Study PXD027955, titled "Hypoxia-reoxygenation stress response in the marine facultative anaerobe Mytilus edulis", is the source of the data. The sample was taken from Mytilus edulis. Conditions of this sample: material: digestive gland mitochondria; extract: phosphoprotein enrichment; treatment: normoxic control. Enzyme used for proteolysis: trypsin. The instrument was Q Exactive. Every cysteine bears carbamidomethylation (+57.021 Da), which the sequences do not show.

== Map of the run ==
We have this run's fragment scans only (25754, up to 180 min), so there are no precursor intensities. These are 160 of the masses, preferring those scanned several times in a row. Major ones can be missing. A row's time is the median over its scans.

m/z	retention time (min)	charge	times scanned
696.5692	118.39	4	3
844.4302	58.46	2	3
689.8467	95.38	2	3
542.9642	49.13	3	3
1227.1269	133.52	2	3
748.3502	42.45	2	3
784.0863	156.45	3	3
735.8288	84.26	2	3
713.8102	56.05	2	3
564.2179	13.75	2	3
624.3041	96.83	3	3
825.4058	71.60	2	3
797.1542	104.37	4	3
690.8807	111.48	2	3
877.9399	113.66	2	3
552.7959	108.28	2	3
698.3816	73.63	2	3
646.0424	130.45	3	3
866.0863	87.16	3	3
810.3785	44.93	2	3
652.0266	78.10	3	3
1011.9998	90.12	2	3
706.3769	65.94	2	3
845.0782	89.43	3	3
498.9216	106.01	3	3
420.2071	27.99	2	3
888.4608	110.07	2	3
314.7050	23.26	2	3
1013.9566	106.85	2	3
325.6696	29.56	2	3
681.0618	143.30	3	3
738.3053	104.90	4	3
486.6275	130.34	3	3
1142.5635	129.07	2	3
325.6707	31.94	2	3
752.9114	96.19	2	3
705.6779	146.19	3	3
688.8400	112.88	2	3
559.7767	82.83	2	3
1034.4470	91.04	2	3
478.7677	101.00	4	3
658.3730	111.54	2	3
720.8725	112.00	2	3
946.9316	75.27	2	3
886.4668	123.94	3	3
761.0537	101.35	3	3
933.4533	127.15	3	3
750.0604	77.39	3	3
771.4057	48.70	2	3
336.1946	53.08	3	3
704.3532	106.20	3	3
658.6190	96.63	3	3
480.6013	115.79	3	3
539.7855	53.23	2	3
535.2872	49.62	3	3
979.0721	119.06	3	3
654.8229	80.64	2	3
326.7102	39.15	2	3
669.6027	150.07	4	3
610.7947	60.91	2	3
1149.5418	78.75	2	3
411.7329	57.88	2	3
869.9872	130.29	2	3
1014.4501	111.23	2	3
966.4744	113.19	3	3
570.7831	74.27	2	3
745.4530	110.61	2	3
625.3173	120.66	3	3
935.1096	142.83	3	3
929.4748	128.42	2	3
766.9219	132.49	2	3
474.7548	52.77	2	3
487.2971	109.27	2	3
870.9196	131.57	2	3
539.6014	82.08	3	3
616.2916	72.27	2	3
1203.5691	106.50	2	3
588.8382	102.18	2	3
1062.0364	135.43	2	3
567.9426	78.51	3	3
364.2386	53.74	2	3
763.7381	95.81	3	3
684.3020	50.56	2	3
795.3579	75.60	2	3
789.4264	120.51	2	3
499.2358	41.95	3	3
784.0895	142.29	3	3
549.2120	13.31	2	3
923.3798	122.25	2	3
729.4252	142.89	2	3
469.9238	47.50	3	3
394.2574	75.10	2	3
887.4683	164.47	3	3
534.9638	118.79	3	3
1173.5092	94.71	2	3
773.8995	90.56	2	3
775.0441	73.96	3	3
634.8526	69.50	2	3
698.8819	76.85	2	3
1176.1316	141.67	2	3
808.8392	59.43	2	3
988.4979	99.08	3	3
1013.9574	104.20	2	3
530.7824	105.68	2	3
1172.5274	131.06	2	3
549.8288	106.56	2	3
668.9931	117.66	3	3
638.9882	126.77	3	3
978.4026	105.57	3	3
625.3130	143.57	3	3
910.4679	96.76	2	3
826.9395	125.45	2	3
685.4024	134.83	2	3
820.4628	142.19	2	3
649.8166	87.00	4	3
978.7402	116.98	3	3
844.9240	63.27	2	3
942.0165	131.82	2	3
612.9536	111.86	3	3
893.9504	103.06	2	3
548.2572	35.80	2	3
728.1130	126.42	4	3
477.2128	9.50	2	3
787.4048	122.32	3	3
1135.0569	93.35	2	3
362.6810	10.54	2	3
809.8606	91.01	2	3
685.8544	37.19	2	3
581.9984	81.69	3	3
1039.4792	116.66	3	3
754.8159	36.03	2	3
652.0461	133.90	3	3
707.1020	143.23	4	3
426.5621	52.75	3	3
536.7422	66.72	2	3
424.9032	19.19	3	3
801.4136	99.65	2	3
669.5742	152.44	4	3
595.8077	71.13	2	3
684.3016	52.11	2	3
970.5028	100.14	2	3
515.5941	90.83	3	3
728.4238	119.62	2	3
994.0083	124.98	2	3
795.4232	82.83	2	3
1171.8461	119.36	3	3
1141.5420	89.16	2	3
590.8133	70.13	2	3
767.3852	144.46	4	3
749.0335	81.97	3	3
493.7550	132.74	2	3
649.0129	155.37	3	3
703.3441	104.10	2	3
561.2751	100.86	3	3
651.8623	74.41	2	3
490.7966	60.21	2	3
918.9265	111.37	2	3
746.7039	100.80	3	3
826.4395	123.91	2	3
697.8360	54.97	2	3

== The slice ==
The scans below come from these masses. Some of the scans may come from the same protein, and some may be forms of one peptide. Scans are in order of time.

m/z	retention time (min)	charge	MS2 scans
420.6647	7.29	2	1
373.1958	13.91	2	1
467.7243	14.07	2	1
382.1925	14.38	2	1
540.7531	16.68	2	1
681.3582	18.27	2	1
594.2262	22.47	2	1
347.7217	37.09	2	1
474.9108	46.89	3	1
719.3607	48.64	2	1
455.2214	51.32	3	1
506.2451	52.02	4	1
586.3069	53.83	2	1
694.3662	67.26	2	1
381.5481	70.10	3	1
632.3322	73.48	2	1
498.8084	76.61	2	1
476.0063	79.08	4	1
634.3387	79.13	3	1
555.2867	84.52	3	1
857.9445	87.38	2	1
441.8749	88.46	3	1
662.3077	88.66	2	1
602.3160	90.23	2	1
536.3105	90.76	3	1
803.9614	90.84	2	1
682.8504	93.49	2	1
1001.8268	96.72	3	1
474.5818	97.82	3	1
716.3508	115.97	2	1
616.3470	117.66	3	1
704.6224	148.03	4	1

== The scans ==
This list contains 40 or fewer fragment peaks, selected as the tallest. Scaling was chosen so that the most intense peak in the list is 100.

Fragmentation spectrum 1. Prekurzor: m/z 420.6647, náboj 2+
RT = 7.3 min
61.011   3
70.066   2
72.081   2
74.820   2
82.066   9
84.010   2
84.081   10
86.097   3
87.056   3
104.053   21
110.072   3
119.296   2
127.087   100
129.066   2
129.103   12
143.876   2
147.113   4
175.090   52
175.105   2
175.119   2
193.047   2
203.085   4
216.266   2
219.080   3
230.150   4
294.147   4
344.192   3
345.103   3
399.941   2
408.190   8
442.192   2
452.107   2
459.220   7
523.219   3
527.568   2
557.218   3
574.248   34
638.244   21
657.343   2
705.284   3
Fragment annotation: 147.113 is y1+ +K, 294.147 is y2+ +M[Oxidation], 408.190 is y3+ +N, 523.219 is y4+ +D, 638.244 is y5+ +D, 203.085 is b2+ +AM, 129.103 is y1-H2O+, 230.150 is y2-CH4SO+, 344.192 is y3-CH4SO+, 459.220 is y4-CH4SO+, 574.248 is y5-CH4SO+, 705.284 is y6-CH4SO+, 175.090 is a2+, 345.103 is DDN internal, 84.081 is Imm-K-NH3, 87.056 is Imm-N, 104.053 is Imm-M
Interpretation: AMDDNM[Oxidation]K 0.99

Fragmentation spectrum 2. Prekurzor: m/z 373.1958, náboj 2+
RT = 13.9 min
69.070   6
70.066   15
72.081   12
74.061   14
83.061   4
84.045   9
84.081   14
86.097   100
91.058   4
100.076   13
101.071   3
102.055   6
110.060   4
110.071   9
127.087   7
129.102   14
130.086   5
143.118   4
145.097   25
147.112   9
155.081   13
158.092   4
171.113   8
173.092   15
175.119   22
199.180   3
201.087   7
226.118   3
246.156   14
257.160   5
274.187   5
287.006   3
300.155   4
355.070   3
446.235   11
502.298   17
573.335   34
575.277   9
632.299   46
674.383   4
Fragment annotation: 175.119 is y1+ +R, 246.156 is y2+ +A, 446.235 is y4+ +AE, 575.277 is y5+ +E, 632.299 is y6+ +G, 171.113 is b2+ +IG, 300.155 is b3+ +E, 158.092 is y1-NH3+, 143.118 is a2+, 173.092 is EA-CO internal, 201.087 is EA internal, 84.045 is Imm-E-H2O, 86.097 is Imm-L/I, 102.055 is Imm-E
Interpretation: IGEAEAR 0.99

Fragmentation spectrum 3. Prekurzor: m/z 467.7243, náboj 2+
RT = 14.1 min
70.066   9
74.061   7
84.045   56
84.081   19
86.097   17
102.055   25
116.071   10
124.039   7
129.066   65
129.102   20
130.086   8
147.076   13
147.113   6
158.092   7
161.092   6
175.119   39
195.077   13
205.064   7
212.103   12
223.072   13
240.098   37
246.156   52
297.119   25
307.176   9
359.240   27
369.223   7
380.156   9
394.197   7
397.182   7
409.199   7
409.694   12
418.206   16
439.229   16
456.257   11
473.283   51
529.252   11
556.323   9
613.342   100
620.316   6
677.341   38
Fragment annotation: 175.119 is y1+ +R, 246.156 is y2+ +A, 359.240 is y3+ +L, 473.283 is y4+ +N, 620.316 is y5+ +M[Oxidation], 677.341 is y6+ +G, 158.092 is y1-NH3+, 456.257 is y4-NH3+, 556.323 is y5-CH4SO+, 613.342 is y6-CH4SO+, 240.098 is b2-H2O+, 297.119 is b3-H2O+, 102.055 is a1+, 205.064 is GM[Oxidation] internal, 84.045 is Imm-E-H2O, 86.097 is Imm-L/I
Interpretation: EQGM[Oxidation]NLAR 0.99

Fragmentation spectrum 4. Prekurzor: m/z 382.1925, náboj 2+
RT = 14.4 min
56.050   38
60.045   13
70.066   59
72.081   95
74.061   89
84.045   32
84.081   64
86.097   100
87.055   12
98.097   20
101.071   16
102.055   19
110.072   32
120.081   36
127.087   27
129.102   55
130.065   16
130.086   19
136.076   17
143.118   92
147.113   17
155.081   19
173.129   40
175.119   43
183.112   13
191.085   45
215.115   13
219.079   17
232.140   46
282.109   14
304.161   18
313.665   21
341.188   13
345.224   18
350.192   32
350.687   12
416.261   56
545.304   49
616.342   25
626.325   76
Fragment annotation: 175.119 is y1+ +R, 232.140 is y2+ +G, 345.224 is y3+ +I, 416.261 is y4+ +A, 545.304 is y5+ +E, 616.342 is y6+ +A, 219.079 is b2+ +M[Oxidation]A, 215.115 is y2-NH3+, 155.081 is b2-CH4SO+, 191.085 is a2+, 350.192 is p-CH4SO++, 84.045 is Imm-E-H2O, 86.097 is Imm-L/I, 102.055 is Imm-E
Interpretation: M[Oxidation]AEAIGR 0.99

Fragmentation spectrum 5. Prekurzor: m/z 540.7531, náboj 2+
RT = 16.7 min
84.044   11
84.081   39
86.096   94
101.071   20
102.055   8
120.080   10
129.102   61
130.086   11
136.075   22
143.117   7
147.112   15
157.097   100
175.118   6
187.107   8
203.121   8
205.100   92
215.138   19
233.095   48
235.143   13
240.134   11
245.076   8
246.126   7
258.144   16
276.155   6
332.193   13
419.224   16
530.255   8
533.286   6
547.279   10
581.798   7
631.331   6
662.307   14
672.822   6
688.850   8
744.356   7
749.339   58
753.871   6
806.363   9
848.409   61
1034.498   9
Fragment annotation: 147.112 is y1+ +K, 332.193 is y3+ +GQ, 419.224 is y4+ +S, 547.279 is y5+ +Q, 662.307 is y6+ +D, 749.339 is y7+ +S, 848.409 is y8+ +V, 233.095 is b2+ +TM, 129.102 is y1-H2O+, 130.086 is y1-NH3+, 258.144 is y2-NH3+, 530.255 is y5-NH3+, 205.100 is a2+, 187.107 is VS internal, 84.044 is Imm-Q-NH3, 84.081 is Imm-K-NH3, 101.071 is Imm-Q
Interpretation: TMVSDQSGQK 0.99

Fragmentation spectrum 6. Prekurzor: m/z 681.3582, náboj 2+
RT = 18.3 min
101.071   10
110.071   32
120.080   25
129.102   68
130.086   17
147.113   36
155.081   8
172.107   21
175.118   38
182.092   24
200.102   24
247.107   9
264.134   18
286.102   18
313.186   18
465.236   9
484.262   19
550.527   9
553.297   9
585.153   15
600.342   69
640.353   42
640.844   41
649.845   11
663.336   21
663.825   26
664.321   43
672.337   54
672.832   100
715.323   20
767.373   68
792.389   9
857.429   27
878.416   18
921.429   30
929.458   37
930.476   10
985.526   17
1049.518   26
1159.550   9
Fragment annotation: 147.113 is y1+ +K, 792.389 is y6+, 921.429 is y7+ +E, 1049.518 is y8+ +K, 200.102 is b2+ +QA, 313.186 is b3+ +I, 129.102 is y1-H2O+, 130.086 is y1-NH3+, 857.429 is y7-CH4SO+, 985.526 is y8-CH4SO+, 182.092 is b2-H2O+, 553.297 is b5-NH3+, 101.071 is a1+, 172.107 is a2+
Interpretation: QAIKEEQM[Oxidation]QIK 0.99

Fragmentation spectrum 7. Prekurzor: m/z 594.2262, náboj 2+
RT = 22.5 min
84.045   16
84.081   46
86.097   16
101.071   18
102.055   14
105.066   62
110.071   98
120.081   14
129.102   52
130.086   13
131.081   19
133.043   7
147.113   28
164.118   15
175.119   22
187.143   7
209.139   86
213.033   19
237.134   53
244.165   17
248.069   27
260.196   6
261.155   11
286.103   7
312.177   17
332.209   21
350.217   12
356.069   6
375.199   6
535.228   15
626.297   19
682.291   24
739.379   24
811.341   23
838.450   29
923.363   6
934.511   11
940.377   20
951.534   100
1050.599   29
Fragment annotation: 147.113 is y1+ +K, 261.155 is y2+ +N, 375.199 is y3+ +N, 535.228 is y4+ +C, 682.291 is y5+ +F, 811.341 is y6+ +E, 940.377 is y7+ +E, 248.069 is b2+ +SC, 129.102 is y1-H2O+, 130.086 is y1-NH3+, 923.363 is y7-NH3+, 84.045 is Imm-E-H2O, 84.081 is Imm-K-NH3, 102.055 is Imm-E, 120.081 is Imm-F, 133.043 is Imm-C(cam)
Interpretation: SCEEFCNNK 0.99
Looks chimeric with: HVLVIGQEHR (2+), giving 175.119 is y1+, 237.134 is b2+, 312.177 is y2+, 350.217 is b3+, 626.297 is y5+, 739.379 is y6+, 838.450 is y7+, 951.534 is y8+, 1050.599 is y9+

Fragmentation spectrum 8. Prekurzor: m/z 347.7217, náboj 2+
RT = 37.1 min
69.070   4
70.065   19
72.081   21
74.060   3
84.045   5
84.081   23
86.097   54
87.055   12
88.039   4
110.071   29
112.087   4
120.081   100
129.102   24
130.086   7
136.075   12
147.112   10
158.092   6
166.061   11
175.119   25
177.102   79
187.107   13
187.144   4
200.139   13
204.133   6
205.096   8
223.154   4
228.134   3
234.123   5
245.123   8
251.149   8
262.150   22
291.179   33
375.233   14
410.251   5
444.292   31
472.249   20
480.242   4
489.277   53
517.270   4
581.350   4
Fragment annotation: no ion series assigned
Interpretation: no confident match

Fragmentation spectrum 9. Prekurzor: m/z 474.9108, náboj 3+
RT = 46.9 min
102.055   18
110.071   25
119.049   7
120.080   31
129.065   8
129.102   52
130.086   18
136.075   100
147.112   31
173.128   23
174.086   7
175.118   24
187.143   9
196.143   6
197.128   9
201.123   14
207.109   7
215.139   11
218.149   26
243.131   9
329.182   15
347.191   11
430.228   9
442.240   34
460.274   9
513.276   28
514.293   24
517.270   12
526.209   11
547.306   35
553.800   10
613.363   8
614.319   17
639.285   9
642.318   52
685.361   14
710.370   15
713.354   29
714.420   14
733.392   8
Fragment annotation: 147.112 is y1+ +K, 218.149 is y2+ +A, 347.191 is y3+ +E, 460.274 is y4+ +I, 547.306 is y5+ +S, 710.370 is y6+ +Y, 442.240 is b4+, 513.276 is b5+ +A, 642.318 is b6+ +E, 713.354 is b7+ +A, 129.102 is y1-H2O+, 130.086 is y1-NH3+, 201.123 is y2-NH3+, 329.182 is y3-H2O+, 614.319 is a6+, 685.361 is a7+, 215.139 is IE-CO internal, 243.131 is IE internal, 102.055 is Imm-E, 136.075 is Imm-Y
Interpretation: LRGDAEAYSIEAK 0.99

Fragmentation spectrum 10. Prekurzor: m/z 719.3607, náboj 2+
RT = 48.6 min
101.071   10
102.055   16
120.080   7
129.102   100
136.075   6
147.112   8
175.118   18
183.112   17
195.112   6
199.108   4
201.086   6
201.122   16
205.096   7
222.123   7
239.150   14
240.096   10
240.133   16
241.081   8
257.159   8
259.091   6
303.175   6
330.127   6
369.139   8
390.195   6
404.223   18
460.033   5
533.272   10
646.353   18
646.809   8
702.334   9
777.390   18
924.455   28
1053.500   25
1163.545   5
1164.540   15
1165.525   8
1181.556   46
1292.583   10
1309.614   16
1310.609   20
Fragment annotation: 175.118 is y1+ +R, 303.175 is y2+ +Q, 404.223 is y3+ +T, 646.353 is y5+ +LE, 777.390 is y6+ +M, 924.455 is y7+ +F, 1053.500 is y8+ +E, 1181.556 is y9+ +Q, 1309.614 is y10+ +Q, 257.159 is b2+ +KQ, 1163.545 is y9-H2O+, 1164.540 is y9-NH3+, 1292.583 is y10-NH3+, 239.150 is b2-H2O+, 240.133 is b2-NH3+, 101.071 is Imm-Q, 102.055 is Imm-E, 120.080 is Imm-F, 1310.609 is y10+ iso1
Interpretation: KQQEFMLETQR 0.99

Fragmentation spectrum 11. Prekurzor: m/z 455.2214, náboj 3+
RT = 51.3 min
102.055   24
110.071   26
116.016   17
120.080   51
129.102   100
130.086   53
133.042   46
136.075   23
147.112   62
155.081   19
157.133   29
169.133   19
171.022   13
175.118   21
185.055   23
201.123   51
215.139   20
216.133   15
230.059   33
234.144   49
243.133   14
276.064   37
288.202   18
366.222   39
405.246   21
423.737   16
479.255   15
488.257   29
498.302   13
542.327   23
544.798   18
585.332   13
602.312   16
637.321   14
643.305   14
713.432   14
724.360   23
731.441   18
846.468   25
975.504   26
Fragment annotation: 147.112 is y1+ +K, 234.144 is y2+ +S, 731.441 is y6+, 366.222 is y6++, 846.468 is y7+ +D, 423.737 is y7++, 975.504 is y8+ +E, 488.257 is y8++, 544.798 is y9++ +L, 602.312 is y10++ +D, 276.064 is b2+ +CD, 129.102 is y1-H2O+, 130.086 is y1-NH3+, 216.133 is y2-H2O+, 215.139 is y4-NH3++, 713.432 is y6-H2O+, 479.255 is y8-H2O++, 133.042 is a1+, 243.133 is LE internal, 498.302 is ERIV internal, 102.055 is Imm-E
Interpretation: CDLEDERIVSK 0.90; else CDLEDLREVSK 0.05
More than one sequence is compatible with the scan.

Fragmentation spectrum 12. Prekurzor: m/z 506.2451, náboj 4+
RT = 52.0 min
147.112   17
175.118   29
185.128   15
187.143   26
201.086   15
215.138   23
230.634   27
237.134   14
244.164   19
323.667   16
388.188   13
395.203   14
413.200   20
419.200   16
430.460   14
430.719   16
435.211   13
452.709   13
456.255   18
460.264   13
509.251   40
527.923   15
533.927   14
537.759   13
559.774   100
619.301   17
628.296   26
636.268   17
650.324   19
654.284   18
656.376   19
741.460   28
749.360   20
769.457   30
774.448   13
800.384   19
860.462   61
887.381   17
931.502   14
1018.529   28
Fragment annotation: 175.118 is y1+ +R, 460.264 is y3+ +RE, 230.634 is y3++, 323.667 is y5++ +AD, 388.188 is y6++ +E, 509.251 is y8++ +LE, 628.296 is y10++ +HT, 419.200 is y10+++, 800.384 is y14++, 533.927 is y14+++, 654.284 is b7+, 452.709 is b9++ +LH, 559.774 is b11++ +TL, 887.381 is y7-NH3+, 619.301 is y10-H2O++, 636.268 is b7-H2O+, 749.360 is b8-H2O+, 187.143 is TL-CO internal, 201.086 is EA internal, 215.138 is TL internal, 395.203 is GLHS internal
Interpretation: DGLHSGSLHTLEEADRER 0.99

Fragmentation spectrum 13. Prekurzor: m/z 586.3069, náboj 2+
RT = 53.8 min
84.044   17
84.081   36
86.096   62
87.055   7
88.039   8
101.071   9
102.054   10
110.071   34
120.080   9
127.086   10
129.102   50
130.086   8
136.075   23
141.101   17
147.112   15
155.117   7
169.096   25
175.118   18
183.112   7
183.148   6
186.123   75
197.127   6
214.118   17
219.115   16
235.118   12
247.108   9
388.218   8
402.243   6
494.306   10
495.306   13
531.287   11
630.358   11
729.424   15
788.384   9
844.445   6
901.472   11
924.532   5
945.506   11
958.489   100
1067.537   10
Fragment annotation: 175.118 is y1+ +R, 402.243 is y3+ +QV, 531.287 is y4+ +E, 630.358 is y5+ +V, 729.424 is y6+ +V, 844.445 is y7+ +D, 901.472 is y8+ +G, 958.489 is y9+ +G, 214.118 is b2+ +NV, 87.055 is a1+, 186.123 is a2+, 84.044 is Imm-E-H2O, 88.039 is Imm-D, 101.071 is Imm-Q, 102.054 is Imm-E
Interpretation: NVGGDVVEQVR 0.99

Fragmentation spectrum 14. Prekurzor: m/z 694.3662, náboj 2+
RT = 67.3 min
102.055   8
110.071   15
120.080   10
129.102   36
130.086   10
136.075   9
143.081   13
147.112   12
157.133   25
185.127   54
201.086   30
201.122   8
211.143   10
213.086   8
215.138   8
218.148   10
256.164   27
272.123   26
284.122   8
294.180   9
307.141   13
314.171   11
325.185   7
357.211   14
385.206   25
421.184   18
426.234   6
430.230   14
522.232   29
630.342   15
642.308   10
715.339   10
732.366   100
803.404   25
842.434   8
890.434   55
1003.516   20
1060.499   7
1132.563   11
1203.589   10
Fragment annotation: 147.112 is y1+ +K, 307.141 is y2+ +C, 421.184 is y3+ +N, 522.232 is y4+ +T, 732.366 is y6+ +PL, 803.404 is y7+ +A, 890.434 is y8+ +S, 1003.516 is y9+ +I, 1132.563 is y10+ +E, 1203.589 is y11+ +A, 185.127 is b2+ +IA, 256.164 is b3+ +A, 385.206 is b4+ +E, 129.102 is y1-H2O+, 130.086 is y1-NH3+, 715.339 is y6-NH3+, 157.133 is a2+, 357.211 is a4+, 143.081 is AA internal, 201.086 is AE internal, 201.122 is IS internal, 211.143 is PL internal, 215.138 is LT internal, 272.123 is AAE internal, 314.171 is AEI internal, 426.234 is PLTN internal, 102.055 is Imm-E
Interpretation: IAAEISAPLTNCK 0.99

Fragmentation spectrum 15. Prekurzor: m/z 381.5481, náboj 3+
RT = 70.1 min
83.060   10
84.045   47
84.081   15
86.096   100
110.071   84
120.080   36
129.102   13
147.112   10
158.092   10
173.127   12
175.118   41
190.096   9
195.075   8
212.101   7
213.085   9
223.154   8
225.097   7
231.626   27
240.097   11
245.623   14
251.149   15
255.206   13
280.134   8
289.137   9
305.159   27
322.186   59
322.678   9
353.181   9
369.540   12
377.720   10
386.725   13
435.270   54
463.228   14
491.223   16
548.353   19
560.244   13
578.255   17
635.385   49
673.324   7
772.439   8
Fragment annotation: 175.118 is y1+ +R, 322.186 is y2+ +F, 435.270 is y3+ +I, 548.353 is y4+ +L, 635.385 is y5+ +S, 772.439 is y6+ +H, 386.725 is y6++, 158.092 is y1-NH3+, 305.159 is y2-NH3+, 377.720 is y6-H2O++, 240.097 is b2-H2O+, 353.181 is b3-H2O+, 491.223 is b4-NH3+, 245.623 is b4-H2O++, 578.255 is b5-NH3+, 289.137 is b5-H2O++, 223.154 is LH-CO internal, 225.097 is HS internal, 251.149 is LH internal, 84.045 is Imm-E-H2O, 86.096 is Imm-L/I, 110.071 is Imm-H, 120.080 is Imm-F
Interpretation: QELHSLIFR 0.99

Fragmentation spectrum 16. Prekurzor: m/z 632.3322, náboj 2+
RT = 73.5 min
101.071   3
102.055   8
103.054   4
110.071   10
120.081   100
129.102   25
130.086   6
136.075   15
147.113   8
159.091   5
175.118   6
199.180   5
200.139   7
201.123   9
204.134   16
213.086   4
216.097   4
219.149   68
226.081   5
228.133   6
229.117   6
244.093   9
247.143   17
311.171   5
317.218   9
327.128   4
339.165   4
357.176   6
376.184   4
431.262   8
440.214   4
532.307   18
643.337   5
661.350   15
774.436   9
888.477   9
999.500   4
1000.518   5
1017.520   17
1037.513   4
Fragment annotation: 147.113 is y1+ +K, 204.134 is y2+ +G, 317.218 is y3+ +L, 431.262 is y4+ +N, 532.307 is y5+ +T, 661.350 is y6+ +E, 774.436 is y7+ +I, 888.477 is y8+ +N, 1017.520 is y9+ +E, 247.143 is b2+ +FV, 376.184 is b3+ +E, 129.102 is y1-H2O+, 130.086 is y1-NH3+, 643.337 is y6-H2O+, 999.500 is y9-H2O+, 219.149 is a2+, 200.139 is NI-CO internal, 201.123 is VE-CO internal, 216.097 is TN internal, 226.081 is EN-H2O internal, 228.133 is NI internal, 229.117 is VE internal, 244.093 is EN internal, 339.165 is ENI-H2O internal, 357.176 is ENI internal, 102.055 is Imm-E, 120.081 is Imm-F
Interpretation: FVENIETNLGK 0.99

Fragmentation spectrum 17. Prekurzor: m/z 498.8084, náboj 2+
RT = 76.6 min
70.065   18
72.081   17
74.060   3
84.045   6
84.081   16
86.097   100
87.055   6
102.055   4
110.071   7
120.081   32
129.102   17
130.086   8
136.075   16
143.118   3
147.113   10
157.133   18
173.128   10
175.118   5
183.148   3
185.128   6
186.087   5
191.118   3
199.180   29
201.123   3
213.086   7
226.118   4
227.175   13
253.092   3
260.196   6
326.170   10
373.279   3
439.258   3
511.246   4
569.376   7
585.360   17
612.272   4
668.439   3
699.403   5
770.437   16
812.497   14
Fragment annotation: 147.113 is y1+ +K, 260.196 is y2+ +L, 373.279 is y3+ +L, 585.360 is y5+ +PD, 699.403 is y6+ +N, 770.437 is y7+ +A, 227.175 is b2+ +LL, 129.102 is y1-H2O+, 130.086 is y1-NH3+, 199.180 is a2+, 157.133 is LA-CO internal, 185.128 is LA internal, 186.087 is AN internal, 213.086 is PD internal, 326.170 is PDL internal, 439.258 is PDLL internal, 70.065 is Imm-P, 84.081 is Imm-K-NH3, 86.097 is Imm-L/I, 87.055 is Imm-N
Interpretation: LLANPDLLK 0.99

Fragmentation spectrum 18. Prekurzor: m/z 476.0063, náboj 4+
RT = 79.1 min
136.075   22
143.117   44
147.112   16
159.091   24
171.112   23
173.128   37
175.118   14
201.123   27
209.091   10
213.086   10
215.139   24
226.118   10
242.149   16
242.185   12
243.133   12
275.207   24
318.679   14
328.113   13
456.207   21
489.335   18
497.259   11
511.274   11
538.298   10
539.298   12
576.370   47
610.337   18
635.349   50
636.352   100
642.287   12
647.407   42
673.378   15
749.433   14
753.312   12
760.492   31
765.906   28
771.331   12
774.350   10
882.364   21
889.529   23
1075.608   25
Fragment annotation: 147.112 is y1+ +K, 275.207 is y2+ +K, 489.335 is y4+ +TL, 576.370 is y5+ +S, 647.407 is y6+ +A, 760.492 is y7+ +L, 889.529 is y8+ +E, 1075.608 is y9+ +W, 765.906 is y13++, 242.149 is b3+ +AGL, 328.113 is PDD internal, 456.207 is PDDK internal, 642.287 is PDDKW internal, 771.331 is PDDKWE internal, 159.091 is Imm-W
Interpretation: AGLEPDDKWELASTLKK 0.99

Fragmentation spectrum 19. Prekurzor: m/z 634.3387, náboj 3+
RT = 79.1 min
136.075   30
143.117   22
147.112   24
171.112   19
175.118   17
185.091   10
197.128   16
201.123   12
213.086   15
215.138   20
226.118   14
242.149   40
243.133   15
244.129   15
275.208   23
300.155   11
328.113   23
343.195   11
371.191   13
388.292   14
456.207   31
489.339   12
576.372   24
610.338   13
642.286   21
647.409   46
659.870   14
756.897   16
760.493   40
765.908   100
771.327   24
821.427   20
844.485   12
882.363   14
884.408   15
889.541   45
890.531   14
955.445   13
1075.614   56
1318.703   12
The same neutral mass as scan 18, in a different charge state and at about the same time. Recurring here: scan 18's y2+, y4+, y5+, y6+, y7+, y8+, y9+ and y13++.
Fragment annotation: 147.112 is y1+ +K, 275.208 is y2+ +K, 388.292 is y3+ +L, 489.339 is y4+ +T, 576.372 is y5+ +S, 647.409 is y6+ +A, 760.493 is y7+ +L, 889.541 is y8+ +E, 1075.614 is y9+ +W, 659.870 is y11++ +DK, 765.908 is y13++ +PD, 242.149 is b3+ +AGL, 371.191 is b4+ +E, 821.427 is y14-H2O++, 343.195 is a4+, 143.117 is GL-CO internal, 171.112 is GL internal, 185.091 is PD-CO internal, 197.128 is TL-H2O internal, 213.086 is PD internal, 215.138 is TL internal, 243.133 is LE internal, 244.129 is DK internal, 300.155 is GLE internal, 328.113 is PDD internal, 456.207 is PDDK internal, 642.286 is PDDKW internal, 771.327 is PDDKWE internal
Interpretation: AGLEPDDKWELASTLKK 0.99

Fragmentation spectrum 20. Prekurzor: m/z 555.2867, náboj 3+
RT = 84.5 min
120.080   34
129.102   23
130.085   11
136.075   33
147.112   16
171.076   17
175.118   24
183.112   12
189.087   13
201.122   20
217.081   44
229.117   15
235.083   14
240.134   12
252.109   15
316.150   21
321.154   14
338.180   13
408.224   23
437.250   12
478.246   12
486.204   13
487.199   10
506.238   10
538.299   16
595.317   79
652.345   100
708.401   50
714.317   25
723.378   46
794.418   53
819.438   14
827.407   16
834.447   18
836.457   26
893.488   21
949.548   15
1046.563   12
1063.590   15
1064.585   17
Fragment annotation: 175.118 is y1+ +R, 338.180 is y2+ +Y, 437.250 is y3+ +V, 538.299 is y4+ +T, 595.317 is y5+ +G, 708.401 is y6+ +L, 836.457 is y7+ +Q, 949.548 is y8+ +I, 1063.590 is y9+ +N, 229.117 is b2+ +LD, 316.150 is b3+ +S, 714.317 is b6+ +FHN, 827.407 is b7+ +I, 321.154 is y2-NH3+, 819.438 is y7-NH3+, 1046.563 is y9-NH3+, 201.122 is a2+, 252.109 is HN internal, 486.204 is SFHN internal, 120.080 is Imm-F, 136.075 is Imm-Y, 1064.585 is y9+ iso1
Interpretation: LDSFHNIQLGTVYR picked at isotope +1 0.90

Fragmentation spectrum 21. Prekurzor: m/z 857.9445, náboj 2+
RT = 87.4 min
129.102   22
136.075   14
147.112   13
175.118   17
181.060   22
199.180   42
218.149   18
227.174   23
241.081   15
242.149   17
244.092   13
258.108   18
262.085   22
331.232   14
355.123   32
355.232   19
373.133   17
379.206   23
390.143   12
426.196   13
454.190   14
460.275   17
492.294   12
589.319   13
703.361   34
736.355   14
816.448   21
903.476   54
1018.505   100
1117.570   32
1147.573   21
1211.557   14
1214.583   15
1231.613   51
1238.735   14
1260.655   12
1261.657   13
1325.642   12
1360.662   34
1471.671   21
Fragment annotation: 147.112 is y1+ +K, 218.149 is y2+ +A, 331.232 is y3+ +I, 460.275 is y4+ +E, 589.319 is y5+ +E, 703.361 is y6+ +N, 816.448 is y7+ +L, 903.476 is y8+ +S, 1018.505 is y9+ +D, 1117.570 is y10+ +V, 1231.613 is y11+ +N, 1360.662 is y12+ +E, 227.174 is b2+ +LL, 355.232 is b3+ +Q, 129.102 is y1-H2O+, 1214.583 is y11-NH3+, 1471.671 is y13-NH3+, 736.355 is y13-NH3++, 199.180 is a2+, 242.149 is LQ internal, 244.092 is EN internal, 258.108 is QE internal, 355.123 is NEE-H2O internal, 373.133 is NEE internal
Interpretation: LLQENVDSLNEEIAK 0.99

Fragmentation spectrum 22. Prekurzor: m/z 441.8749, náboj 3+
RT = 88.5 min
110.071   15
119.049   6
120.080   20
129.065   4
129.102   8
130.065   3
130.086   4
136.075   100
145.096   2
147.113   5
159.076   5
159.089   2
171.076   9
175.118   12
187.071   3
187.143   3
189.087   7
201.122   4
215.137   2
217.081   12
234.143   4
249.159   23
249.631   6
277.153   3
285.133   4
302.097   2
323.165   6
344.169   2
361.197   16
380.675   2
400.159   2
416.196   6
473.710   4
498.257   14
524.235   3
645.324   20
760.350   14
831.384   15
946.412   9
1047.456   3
Fragment annotation: 175.118 is y1+ +R, 361.197 is y2+ +W, 498.257 is y3+ +H, 249.631 is y3++, 645.324 is y4+ +F, 323.165 is y4++, 760.350 is y5+ +D, 380.675 is y5++, 831.384 is y6+ +A, 416.196 is y6++, 946.412 is y7+ +D, 473.710 is y7++, 1047.456 is y8+ +T, 524.235 is y8++, 277.153 is b2+ +YL, 344.169 is y2-NH3+, 249.159 is a2+, 159.076 is DA-CO internal, 187.071 is DA internal, 187.143 is LT-CO internal, 189.087 is TD-CO internal, 215.137 is LT internal, 217.081 is TD internal, 285.133 is FH internal, 302.097 is DAD internal, 400.159 is DFH internal, 110.071 is Imm-H, 120.080 is Imm-F, 136.075 is Imm-Y, 159.089 is Imm-W
Interpretation: YLTDADFHWR 0.99

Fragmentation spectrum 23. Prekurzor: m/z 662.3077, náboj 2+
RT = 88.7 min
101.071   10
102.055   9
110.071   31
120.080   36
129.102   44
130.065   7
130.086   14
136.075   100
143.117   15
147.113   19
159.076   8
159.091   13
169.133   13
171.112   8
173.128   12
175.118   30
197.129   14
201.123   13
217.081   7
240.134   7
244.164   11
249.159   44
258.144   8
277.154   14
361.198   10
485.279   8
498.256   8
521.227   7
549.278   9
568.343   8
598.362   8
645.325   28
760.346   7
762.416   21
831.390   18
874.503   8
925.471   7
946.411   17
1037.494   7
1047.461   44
The same neutral mass as scan 22, in a different charge state and at about the same time. Shared peaks include scan 22's y1+, y2+, y3+, y4+, y5+, y6+, y7+ and y8+.
Fragment annotation: 175.118 is y1+ +R, 361.198 is y2+ +W, 498.256 is y3+ +H, 645.325 is y4+ +F, 760.346 is y5+ +D, 831.390 is y6+ +A, 946.411 is y7+ +D, 1047.461 is y8+ +T, 277.154 is b2+ +YL, 249.159 is a2+, 217.081 is TD internal, 110.071 is Imm-H, 120.080 is Imm-F, 136.075 is Imm-Y, 159.091 is Imm-W
Interpretation: YLTDADFHWR 0.99

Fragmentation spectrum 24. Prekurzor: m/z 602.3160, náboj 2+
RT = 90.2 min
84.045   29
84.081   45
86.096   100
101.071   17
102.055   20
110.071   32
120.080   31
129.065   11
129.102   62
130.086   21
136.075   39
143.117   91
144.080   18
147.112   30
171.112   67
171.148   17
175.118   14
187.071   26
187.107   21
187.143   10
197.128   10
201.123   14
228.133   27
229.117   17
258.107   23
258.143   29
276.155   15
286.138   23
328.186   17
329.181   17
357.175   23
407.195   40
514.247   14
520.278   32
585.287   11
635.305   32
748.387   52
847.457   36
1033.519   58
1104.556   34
Fragment annotation: 147.112 is y1+ +K, 276.155 is y2+ +E, 407.195 is y3+ +M, 520.278 is y4+ +I, 635.305 is y5+ +D, 748.387 is y6+ +L, 847.457 is y7+ +V, 1033.519 is y9+ +GE, 1104.556 is y10+ +A, 171.112 is b2+ +VA, 228.133 is b3+ +G, 357.175 is b4+ +E, 129.102 is y1-H2O+, 130.086 is y1-NH3+, 258.143 is y2-H2O+, 143.117 is a2+, 329.181 is a4+, 101.071 is AG-CO internal, 129.065 is AG internal, 187.071 is GE internal, 201.123 is EV-CO internal, 229.117 is EV internal, 258.107 is AGE internal, 286.138 is GEV internal, 328.186 is VLD internal, 84.045 is Imm-E-H2O, 84.081 is Imm-K-NH3, 86.096 is Imm-L/I, 102.055 is Imm-E
Interpretation: VAGEVLDIMEK 0.99

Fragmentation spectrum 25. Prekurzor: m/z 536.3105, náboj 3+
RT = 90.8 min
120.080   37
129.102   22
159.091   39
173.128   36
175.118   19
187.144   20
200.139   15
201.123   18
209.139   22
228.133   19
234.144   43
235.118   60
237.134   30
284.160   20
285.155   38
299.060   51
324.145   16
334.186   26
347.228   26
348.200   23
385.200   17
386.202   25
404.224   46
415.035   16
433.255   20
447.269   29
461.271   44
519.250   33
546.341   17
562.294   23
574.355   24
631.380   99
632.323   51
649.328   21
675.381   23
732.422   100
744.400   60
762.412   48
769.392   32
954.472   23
Fragment annotation: 234.144 is y2+ +SK, 347.228 is y3+ +I, 461.271 is y4+ +N, 574.355 is y5+ +I, 631.380 is y6+ +G, 732.422 is y7+ +T, 348.200 is b3+ +IPH, 447.269 is b4+ +V, 546.341 is b5+ +V, 675.381 is b6+ +E, 762.412 is b7+ +S, 129.102 is y1-H2O+, 744.400 is b7-H2O+, 173.128 is SL-CO internal, 200.139 is IN-CO internal, 201.123 is SL internal, 209.139 is HV-CO internal, 228.133 is IN internal, 235.118 is PH internal, 237.134 is HV internal, 285.155 is GIN internal, 334.186 is PHV internal, 386.202 is TGIN internal, 433.255 is PHVV internal, 562.294 is PHVVE internal, 649.328 is PHVVES internal
Interpretation: IPHVVESLTGINISK 0.99
Looks chimeric with: ITSLWHTSLFNAHIDTQR (4+), giving 175.118 is y1+, 404.224 is y3+, 519.250 is y4+, 769.392 is y6+, 954.472 is y8+

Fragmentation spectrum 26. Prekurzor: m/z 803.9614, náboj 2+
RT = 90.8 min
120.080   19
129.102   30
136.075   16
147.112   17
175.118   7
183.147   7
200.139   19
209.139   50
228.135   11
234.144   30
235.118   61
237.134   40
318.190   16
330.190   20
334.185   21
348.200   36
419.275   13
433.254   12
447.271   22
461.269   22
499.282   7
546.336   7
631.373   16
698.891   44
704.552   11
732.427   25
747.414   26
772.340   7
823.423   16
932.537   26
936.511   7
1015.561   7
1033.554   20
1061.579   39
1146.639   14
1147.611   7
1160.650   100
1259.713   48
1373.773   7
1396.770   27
Same neutral mass as scan 25, at another charge and at about the same time. The peaks in common include scan 25's b3+, b4+, b5+, y2+, y4+, y6+ and y7+.
Fragment annotation: 147.112 is y1+ +K, 234.144 is y2+ +S, 461.269 is y4+ +NI, 631.373 is y6+ +GI, 732.427 is y7+ +T, 932.537 is y9+ +SL, 1061.579 is y10+ +E, 1160.650 is y11+ +V, 1259.713 is y12+ +V, 1396.770 is y13+ +H, 698.891 is y13++, 747.414 is y14++ +P, 348.200 is b3+ +IPH, 447.271 is b4+ +V, 546.336 is b5+ +V, 1033.554 is b10+, 1146.639 is b11+ +I, 1373.773 is b13+ +NI, 129.102 is y1-H2O+, 330.190 is b3-H2O+, 1015.561 is b10-H2O+, 183.147 is a2+, 419.275 is a4+, 200.139 is IN-CO internal, 209.139 is HV-CO internal, 228.135 is IN internal, 235.118 is PH internal, 237.134 is HV internal, 334.185 is PHV internal, 433.254 is PHVV internal
Interpretation: IPHVVESLTGINISK 0.99

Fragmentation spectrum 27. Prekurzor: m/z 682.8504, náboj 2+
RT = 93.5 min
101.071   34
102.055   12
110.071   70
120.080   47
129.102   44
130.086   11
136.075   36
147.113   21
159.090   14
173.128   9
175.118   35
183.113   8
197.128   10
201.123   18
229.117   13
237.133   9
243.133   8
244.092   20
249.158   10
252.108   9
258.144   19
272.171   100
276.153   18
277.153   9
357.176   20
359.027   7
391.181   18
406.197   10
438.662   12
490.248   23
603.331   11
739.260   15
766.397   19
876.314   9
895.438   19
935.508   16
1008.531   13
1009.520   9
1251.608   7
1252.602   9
Fragment annotation: 147.113 is y1+ +K, 276.153 is y2+ +E, 391.181 is y3+ +D, 490.248 is y4+ +V, 603.331 is y5+ +I, 766.397 is y6+ +Y, 895.438 is y7+ +E, 1008.531 is y8+ +L, 1251.608 is y10+ +DQ, 229.117 is b2+ +ID, 357.176 is b3+ +Q, 129.102 is y1-H2O+, 130.086 is y1-NH3+, 258.144 is y2-H2O+, 201.123 is a2+, 406.197 is LEY internal, 101.071 is Imm-Q, 102.055 is Imm-E, 136.075 is Imm-Y, 1252.602 is y10+ iso1
Interpretation: IDQLEYIVDEK 0.99

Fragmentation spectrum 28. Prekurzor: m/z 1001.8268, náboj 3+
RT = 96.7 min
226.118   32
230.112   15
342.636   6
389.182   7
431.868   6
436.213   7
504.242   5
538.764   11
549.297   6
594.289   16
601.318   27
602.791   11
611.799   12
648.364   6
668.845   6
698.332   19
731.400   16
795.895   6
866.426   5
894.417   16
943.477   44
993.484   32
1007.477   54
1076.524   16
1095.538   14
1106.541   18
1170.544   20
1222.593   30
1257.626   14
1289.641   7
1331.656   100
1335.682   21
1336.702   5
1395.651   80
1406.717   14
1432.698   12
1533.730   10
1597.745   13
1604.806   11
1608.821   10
Fragment annotation: 436.213 is y4+, 549.297 is y5+ +L, 648.364 is y6+ +V, 1007.477 is y9+ +PDM[Oxidation], 504.242 is y9++, 1170.544 is y10+ +Y, 1395.651 is y12+ +PQ, 698.332 is y12++, 1597.745 is y14+ +TT, 594.289 is b6+, 894.417 is b9+ +GGW, 993.484 is b10+ +V, 1222.593 is b12+ +TQ, 611.799 is b12++, 1335.682 is b13+ +I, 1406.717 is b14+ +A, 1608.821 is b16+ +TT, 731.400 is y7-CH4SO+, 943.477 is y9-CH4SO+, 1106.541 is y10-CH4SO+, 1331.656 is y12-CH4SO+, 1432.698 is y13-CH4SO+, 1076.524 is b11-H2O+, 538.764 is b11-H2O++, 602.791 is b12-H2O++, 795.895 is b16-H2O++, 866.426 is a9+, 226.118 is PQ internal, 230.112 is TQ internal, 389.182 is PQY internal
Interpretation: GTLQGHGGWVTQIATTPQYPDM[Oxidation]VLSSSR 0.90

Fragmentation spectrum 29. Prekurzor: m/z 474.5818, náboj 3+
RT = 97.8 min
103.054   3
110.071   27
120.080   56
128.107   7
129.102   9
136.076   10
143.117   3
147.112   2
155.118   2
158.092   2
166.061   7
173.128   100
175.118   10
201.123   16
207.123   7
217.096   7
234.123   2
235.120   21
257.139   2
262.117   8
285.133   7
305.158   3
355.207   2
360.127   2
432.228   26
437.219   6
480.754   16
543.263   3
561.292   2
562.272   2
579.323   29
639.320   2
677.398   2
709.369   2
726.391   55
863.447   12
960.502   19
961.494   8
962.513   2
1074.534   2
Fragment annotation: 175.118 is y1+ +R, 579.323 is y5+, 726.391 is y6+ +F, 863.447 is y7+ +H, 432.228 is y7++, 960.502 is y8+ +P, 480.754 is y8++, 1074.534 is y9+ +N, 201.123 is b2+ +SL, 158.092 is y1-NH3+, 305.158 is y2-NH3+, 709.369 is y6-NH3+, 173.128 is a2+, 207.123 is PH-CO internal, 234.123 is FN-CO internal, 235.120 is PH internal, 257.139 is HF-CO internal, 262.117 is FN internal, 285.133 is HF internal, 639.320 is PHFGSI internal, 110.071 is Imm-H, 120.080 is Imm-F
Interpretation: SLFNPHFGSIFR 0.99

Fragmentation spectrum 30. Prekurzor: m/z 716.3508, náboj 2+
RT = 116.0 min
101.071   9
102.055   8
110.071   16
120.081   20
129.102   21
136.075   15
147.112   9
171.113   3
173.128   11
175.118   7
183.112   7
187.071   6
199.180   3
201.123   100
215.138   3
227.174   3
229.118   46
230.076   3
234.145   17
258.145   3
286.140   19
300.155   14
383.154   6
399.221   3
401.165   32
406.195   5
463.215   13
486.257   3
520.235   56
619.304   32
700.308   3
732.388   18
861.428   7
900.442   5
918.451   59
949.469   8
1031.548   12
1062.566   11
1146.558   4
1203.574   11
Fragment annotation: 147.112 is y1+ +K, 234.145 is y2+ +S, 406.195 is y4+ +GD, 463.215 is y5+ +G, 520.235 is y6+ +G, 619.304 is y7+ +V, 732.388 is y8+ +I, 861.428 is y9+ +E, 918.451 is y10+ +G, 1146.558 is y12+ +DI, 1203.574 is y13+ +G, 229.118 is b2+ +DL, 286.140 is b3+ +G, 401.165 is b4+ +D, 700.308 is b7+ +IGE, 129.102 is y1-H2O+, 900.442 is y10-H2O+, 383.154 is b4-H2O+, 201.123 is a2+, 258.145 is a3+, 171.113 is LG internal, 187.071 is GE internal, 230.076 is GGD internal, 300.155 is IGE internal, 399.221 is LGDI internal, 102.055 is Imm-E
Interpretation: DLGDIGEIVGGGDSK 0.99

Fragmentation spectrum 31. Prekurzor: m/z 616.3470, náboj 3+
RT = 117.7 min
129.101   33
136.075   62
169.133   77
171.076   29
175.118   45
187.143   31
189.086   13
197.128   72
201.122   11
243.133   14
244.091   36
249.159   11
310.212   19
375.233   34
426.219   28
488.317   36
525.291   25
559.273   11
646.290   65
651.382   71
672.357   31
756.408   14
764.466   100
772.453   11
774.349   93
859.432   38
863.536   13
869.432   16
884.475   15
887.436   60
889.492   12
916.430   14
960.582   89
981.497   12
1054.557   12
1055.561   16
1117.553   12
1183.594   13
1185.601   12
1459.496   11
Fragment annotation: 175.118 is y1+ +R, 375.233 is y3+ +IS, 488.317 is y4+ +I, 651.382 is y5+ +Y, 764.466 is y6+ +L, 863.536 is y7+ +V, 960.582 is y8+ +P, 646.290 is b5+, 774.349 is b6+ +Q, 887.436 is b7+ +L, 869.432 is b7-H2O+, 169.133 is PV-CO internal, 197.128 is PV internal, 201.122 is IS internal, 244.091 is DQ internal, 310.212 is LPV internal, 136.075 is Imm-Y
Interpretation: NYRPDQLPVLYIISR 0.99

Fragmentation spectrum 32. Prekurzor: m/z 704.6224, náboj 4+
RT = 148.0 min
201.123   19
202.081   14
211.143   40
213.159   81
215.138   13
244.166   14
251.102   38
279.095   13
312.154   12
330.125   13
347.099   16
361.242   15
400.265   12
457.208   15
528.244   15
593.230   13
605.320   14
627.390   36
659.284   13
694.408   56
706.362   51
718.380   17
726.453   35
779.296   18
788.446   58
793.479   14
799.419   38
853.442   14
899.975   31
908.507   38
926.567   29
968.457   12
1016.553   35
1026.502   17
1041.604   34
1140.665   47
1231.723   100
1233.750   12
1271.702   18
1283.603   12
Fragment annotation: 361.242 is y3+ +TIK, 694.408 is y6+ +GLY, 793.479 is y7+ +V, 908.507 is y8+ +D, 1231.723 is y11+ +PLL, 593.230 is b5+, 779.296 is b7+ +GE, 347.099 is CDA internal
Interpretation: FCDAVGELYSNLSKPLLDVGLYTIK 0.90

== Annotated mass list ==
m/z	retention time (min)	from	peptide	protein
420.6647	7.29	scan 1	AMDDNM[Oxidation]K	Plasminogen receptor (KT) (A0A8S3QFW2)
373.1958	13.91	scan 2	IGEAEAR	FLOT (A0A8S3UFP1)
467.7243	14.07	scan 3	EQGM[Oxidation]NLAR	small monomeric GTPase (A0A8S3RT08)
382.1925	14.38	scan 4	M[Oxidation]AEAIGR	ABCD3 (A0A8S3TEX9)
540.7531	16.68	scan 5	TMVSDQSGQK	ABCD3 (A0A8S3TEX9)
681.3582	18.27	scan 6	QAIKEEQM[Oxidation]QIK	FLOT (A0A8S3UFP1)
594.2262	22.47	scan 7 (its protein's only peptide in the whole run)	SCEEFCNNK	Uncharacterized protein (A0A8S3TIM8) (rests on one peptide)
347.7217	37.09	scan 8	unknown	-
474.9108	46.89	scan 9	LRGDAEAYSIEAK	FLOT (A0A8S3UFP1)
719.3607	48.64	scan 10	KQQEFMLETQR	Plasminogen receptor (KT) (A0A8S3QFW2)
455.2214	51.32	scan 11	CDLEDERIVSK	small monomeric GTPase (A0A8S3RT08)
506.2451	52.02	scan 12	DGLHSGSLHTLEEADRER	FAS1 domain-containing protein (A0A8S3V683)
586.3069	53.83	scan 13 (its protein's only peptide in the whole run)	NVGGDVVEQVR	Phenylalanine--tRNA ligase, mitochondrial (A0A8S3S2Q5) (rests on one peptide)
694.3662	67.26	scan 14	IAAEISAPLTNCK	FLOT (A0A8S3UFP1)
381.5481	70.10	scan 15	QELHSLIFR	5'-nucleotidase domain-containing protein 3,5'-nucleotidase domain-containing protein 2 (A0A8S3TFP5)
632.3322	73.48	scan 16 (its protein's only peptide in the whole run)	FVENIETNLGK	Uncharacterized protein (A0A8S3UA66) (rests on one peptide)
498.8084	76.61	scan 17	LLANPDLLK	FAS1 domain-containing protein (A0A8S3V683)
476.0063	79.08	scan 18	AGLEPDDKWELASTLKK	Signal peptidase complex subunit 2 (A0A8S3RX54)
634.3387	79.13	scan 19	AGLEPDDKWELASTLKK	Signal peptidase complex subunit 2 (A0A8S3RX54)
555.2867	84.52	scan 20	LDSFHNIQLGTVYR picked at isotope +1	5'-nucleotidase domain-containing protein 3,5'-nucleotidase domain-containing protein 2 (A0A8S3TFP5)
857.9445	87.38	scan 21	LLQENVDSLNEEIAK	Kinesin-like protein (A0A8S3TA02)
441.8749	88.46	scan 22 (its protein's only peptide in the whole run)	YLTDADFHWR	RMDN3 (A0A8S3TVW5) (rests on one peptide)
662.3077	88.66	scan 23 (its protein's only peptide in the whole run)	YLTDADFHWR	RMDN3 (A0A8S3TVW5) (rests on one peptide)
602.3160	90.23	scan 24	VAGEVLDIMEK	FLOT (A0A8S3UFP1)
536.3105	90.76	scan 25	IPHVVESLTGINISK	FLOT (A0A8S3UFP1)
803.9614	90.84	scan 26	IPHVVESLTGINISK	FLOT (A0A8S3UFP1)
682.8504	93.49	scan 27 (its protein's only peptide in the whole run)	IDQLEYIVDEK	Choline/ethanolamine transporter FLVCR1 (A0A8S3QGC6) (rests on one peptide)
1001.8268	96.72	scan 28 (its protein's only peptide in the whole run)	GTLQGHGGWVTQIATTPQYPDM[Oxidation]VLSSSR	Small ribosomal subunit protein RACK1 (A0A8S3QLL6) (rests on one peptide)
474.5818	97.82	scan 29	SLFNPHFGSIFR	5'-nucleotidase domain-containing protein 3,5'-nucleotidase domain-containing protein 2 (A0A8S3TFP5)
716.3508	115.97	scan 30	DLGDIGEIVGGGDSK	Kinesin-like protein (A0A8S3TA02)
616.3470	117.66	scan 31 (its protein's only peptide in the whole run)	NYRPDQLPVLYIISR	FAF1 (A0A8S3RP21) (rests on one peptide)
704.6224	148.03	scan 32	FCDAVGELYSNLSKPLLDVGLYTIK	ABCD3 (A0A8S3TEX9)

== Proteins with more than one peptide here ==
- Scans 1 and 10: 2 peptides of Plasminogen receptor (KT) (MEDL_8679, A0A8S3QFW2). These scans cover residues 8-25 of its 153 residues.
- Scans 2, 6, 9, 14, 24, 25 and 26: 6 peptides of FLOT (MEDL_56872, A0A8S3UFP1). These scans cover residues 205-211, 274-284, 345-357, 391-403 and 420-445 of its 453 residues.
- Scans 3 and 11: 2 peptides of small monomeric GTPase (MEDL_24132, A0A8S3RT08). These scans cover residues 118-136 of its 184 residues.
- Scans 4, 5 and 32: 3 peptides of ABCD3 (MEDL_44810, A0A8S3TEX9). These scans cover residues 239-263, 409-415 and 451-460 of its 533 residues.
- Scans 12 and 17: 2 peptides of FAS1 domain-containing protein (MEDL_61382, A0A8S3V683). These scans cover residues 214-222 and 237-254 of its 303 residues.
- Scans 15, 20 and 29: 3 peptides of 5'-nucleotidase domain-containing protein 3,5'-nucleotidase domain-containing protein 2 (MEDL_45069, A0A8S3TFP5). These scans cover residues 97-105, 147-160 and 452-463 of its 515 residues.
- Scans 21 and 30: 2 peptides of Kinesin-like protein (MEDL_40370, A0A8S3TA02). These scans cover residues 573-587 and 672-686 of its 981 residues.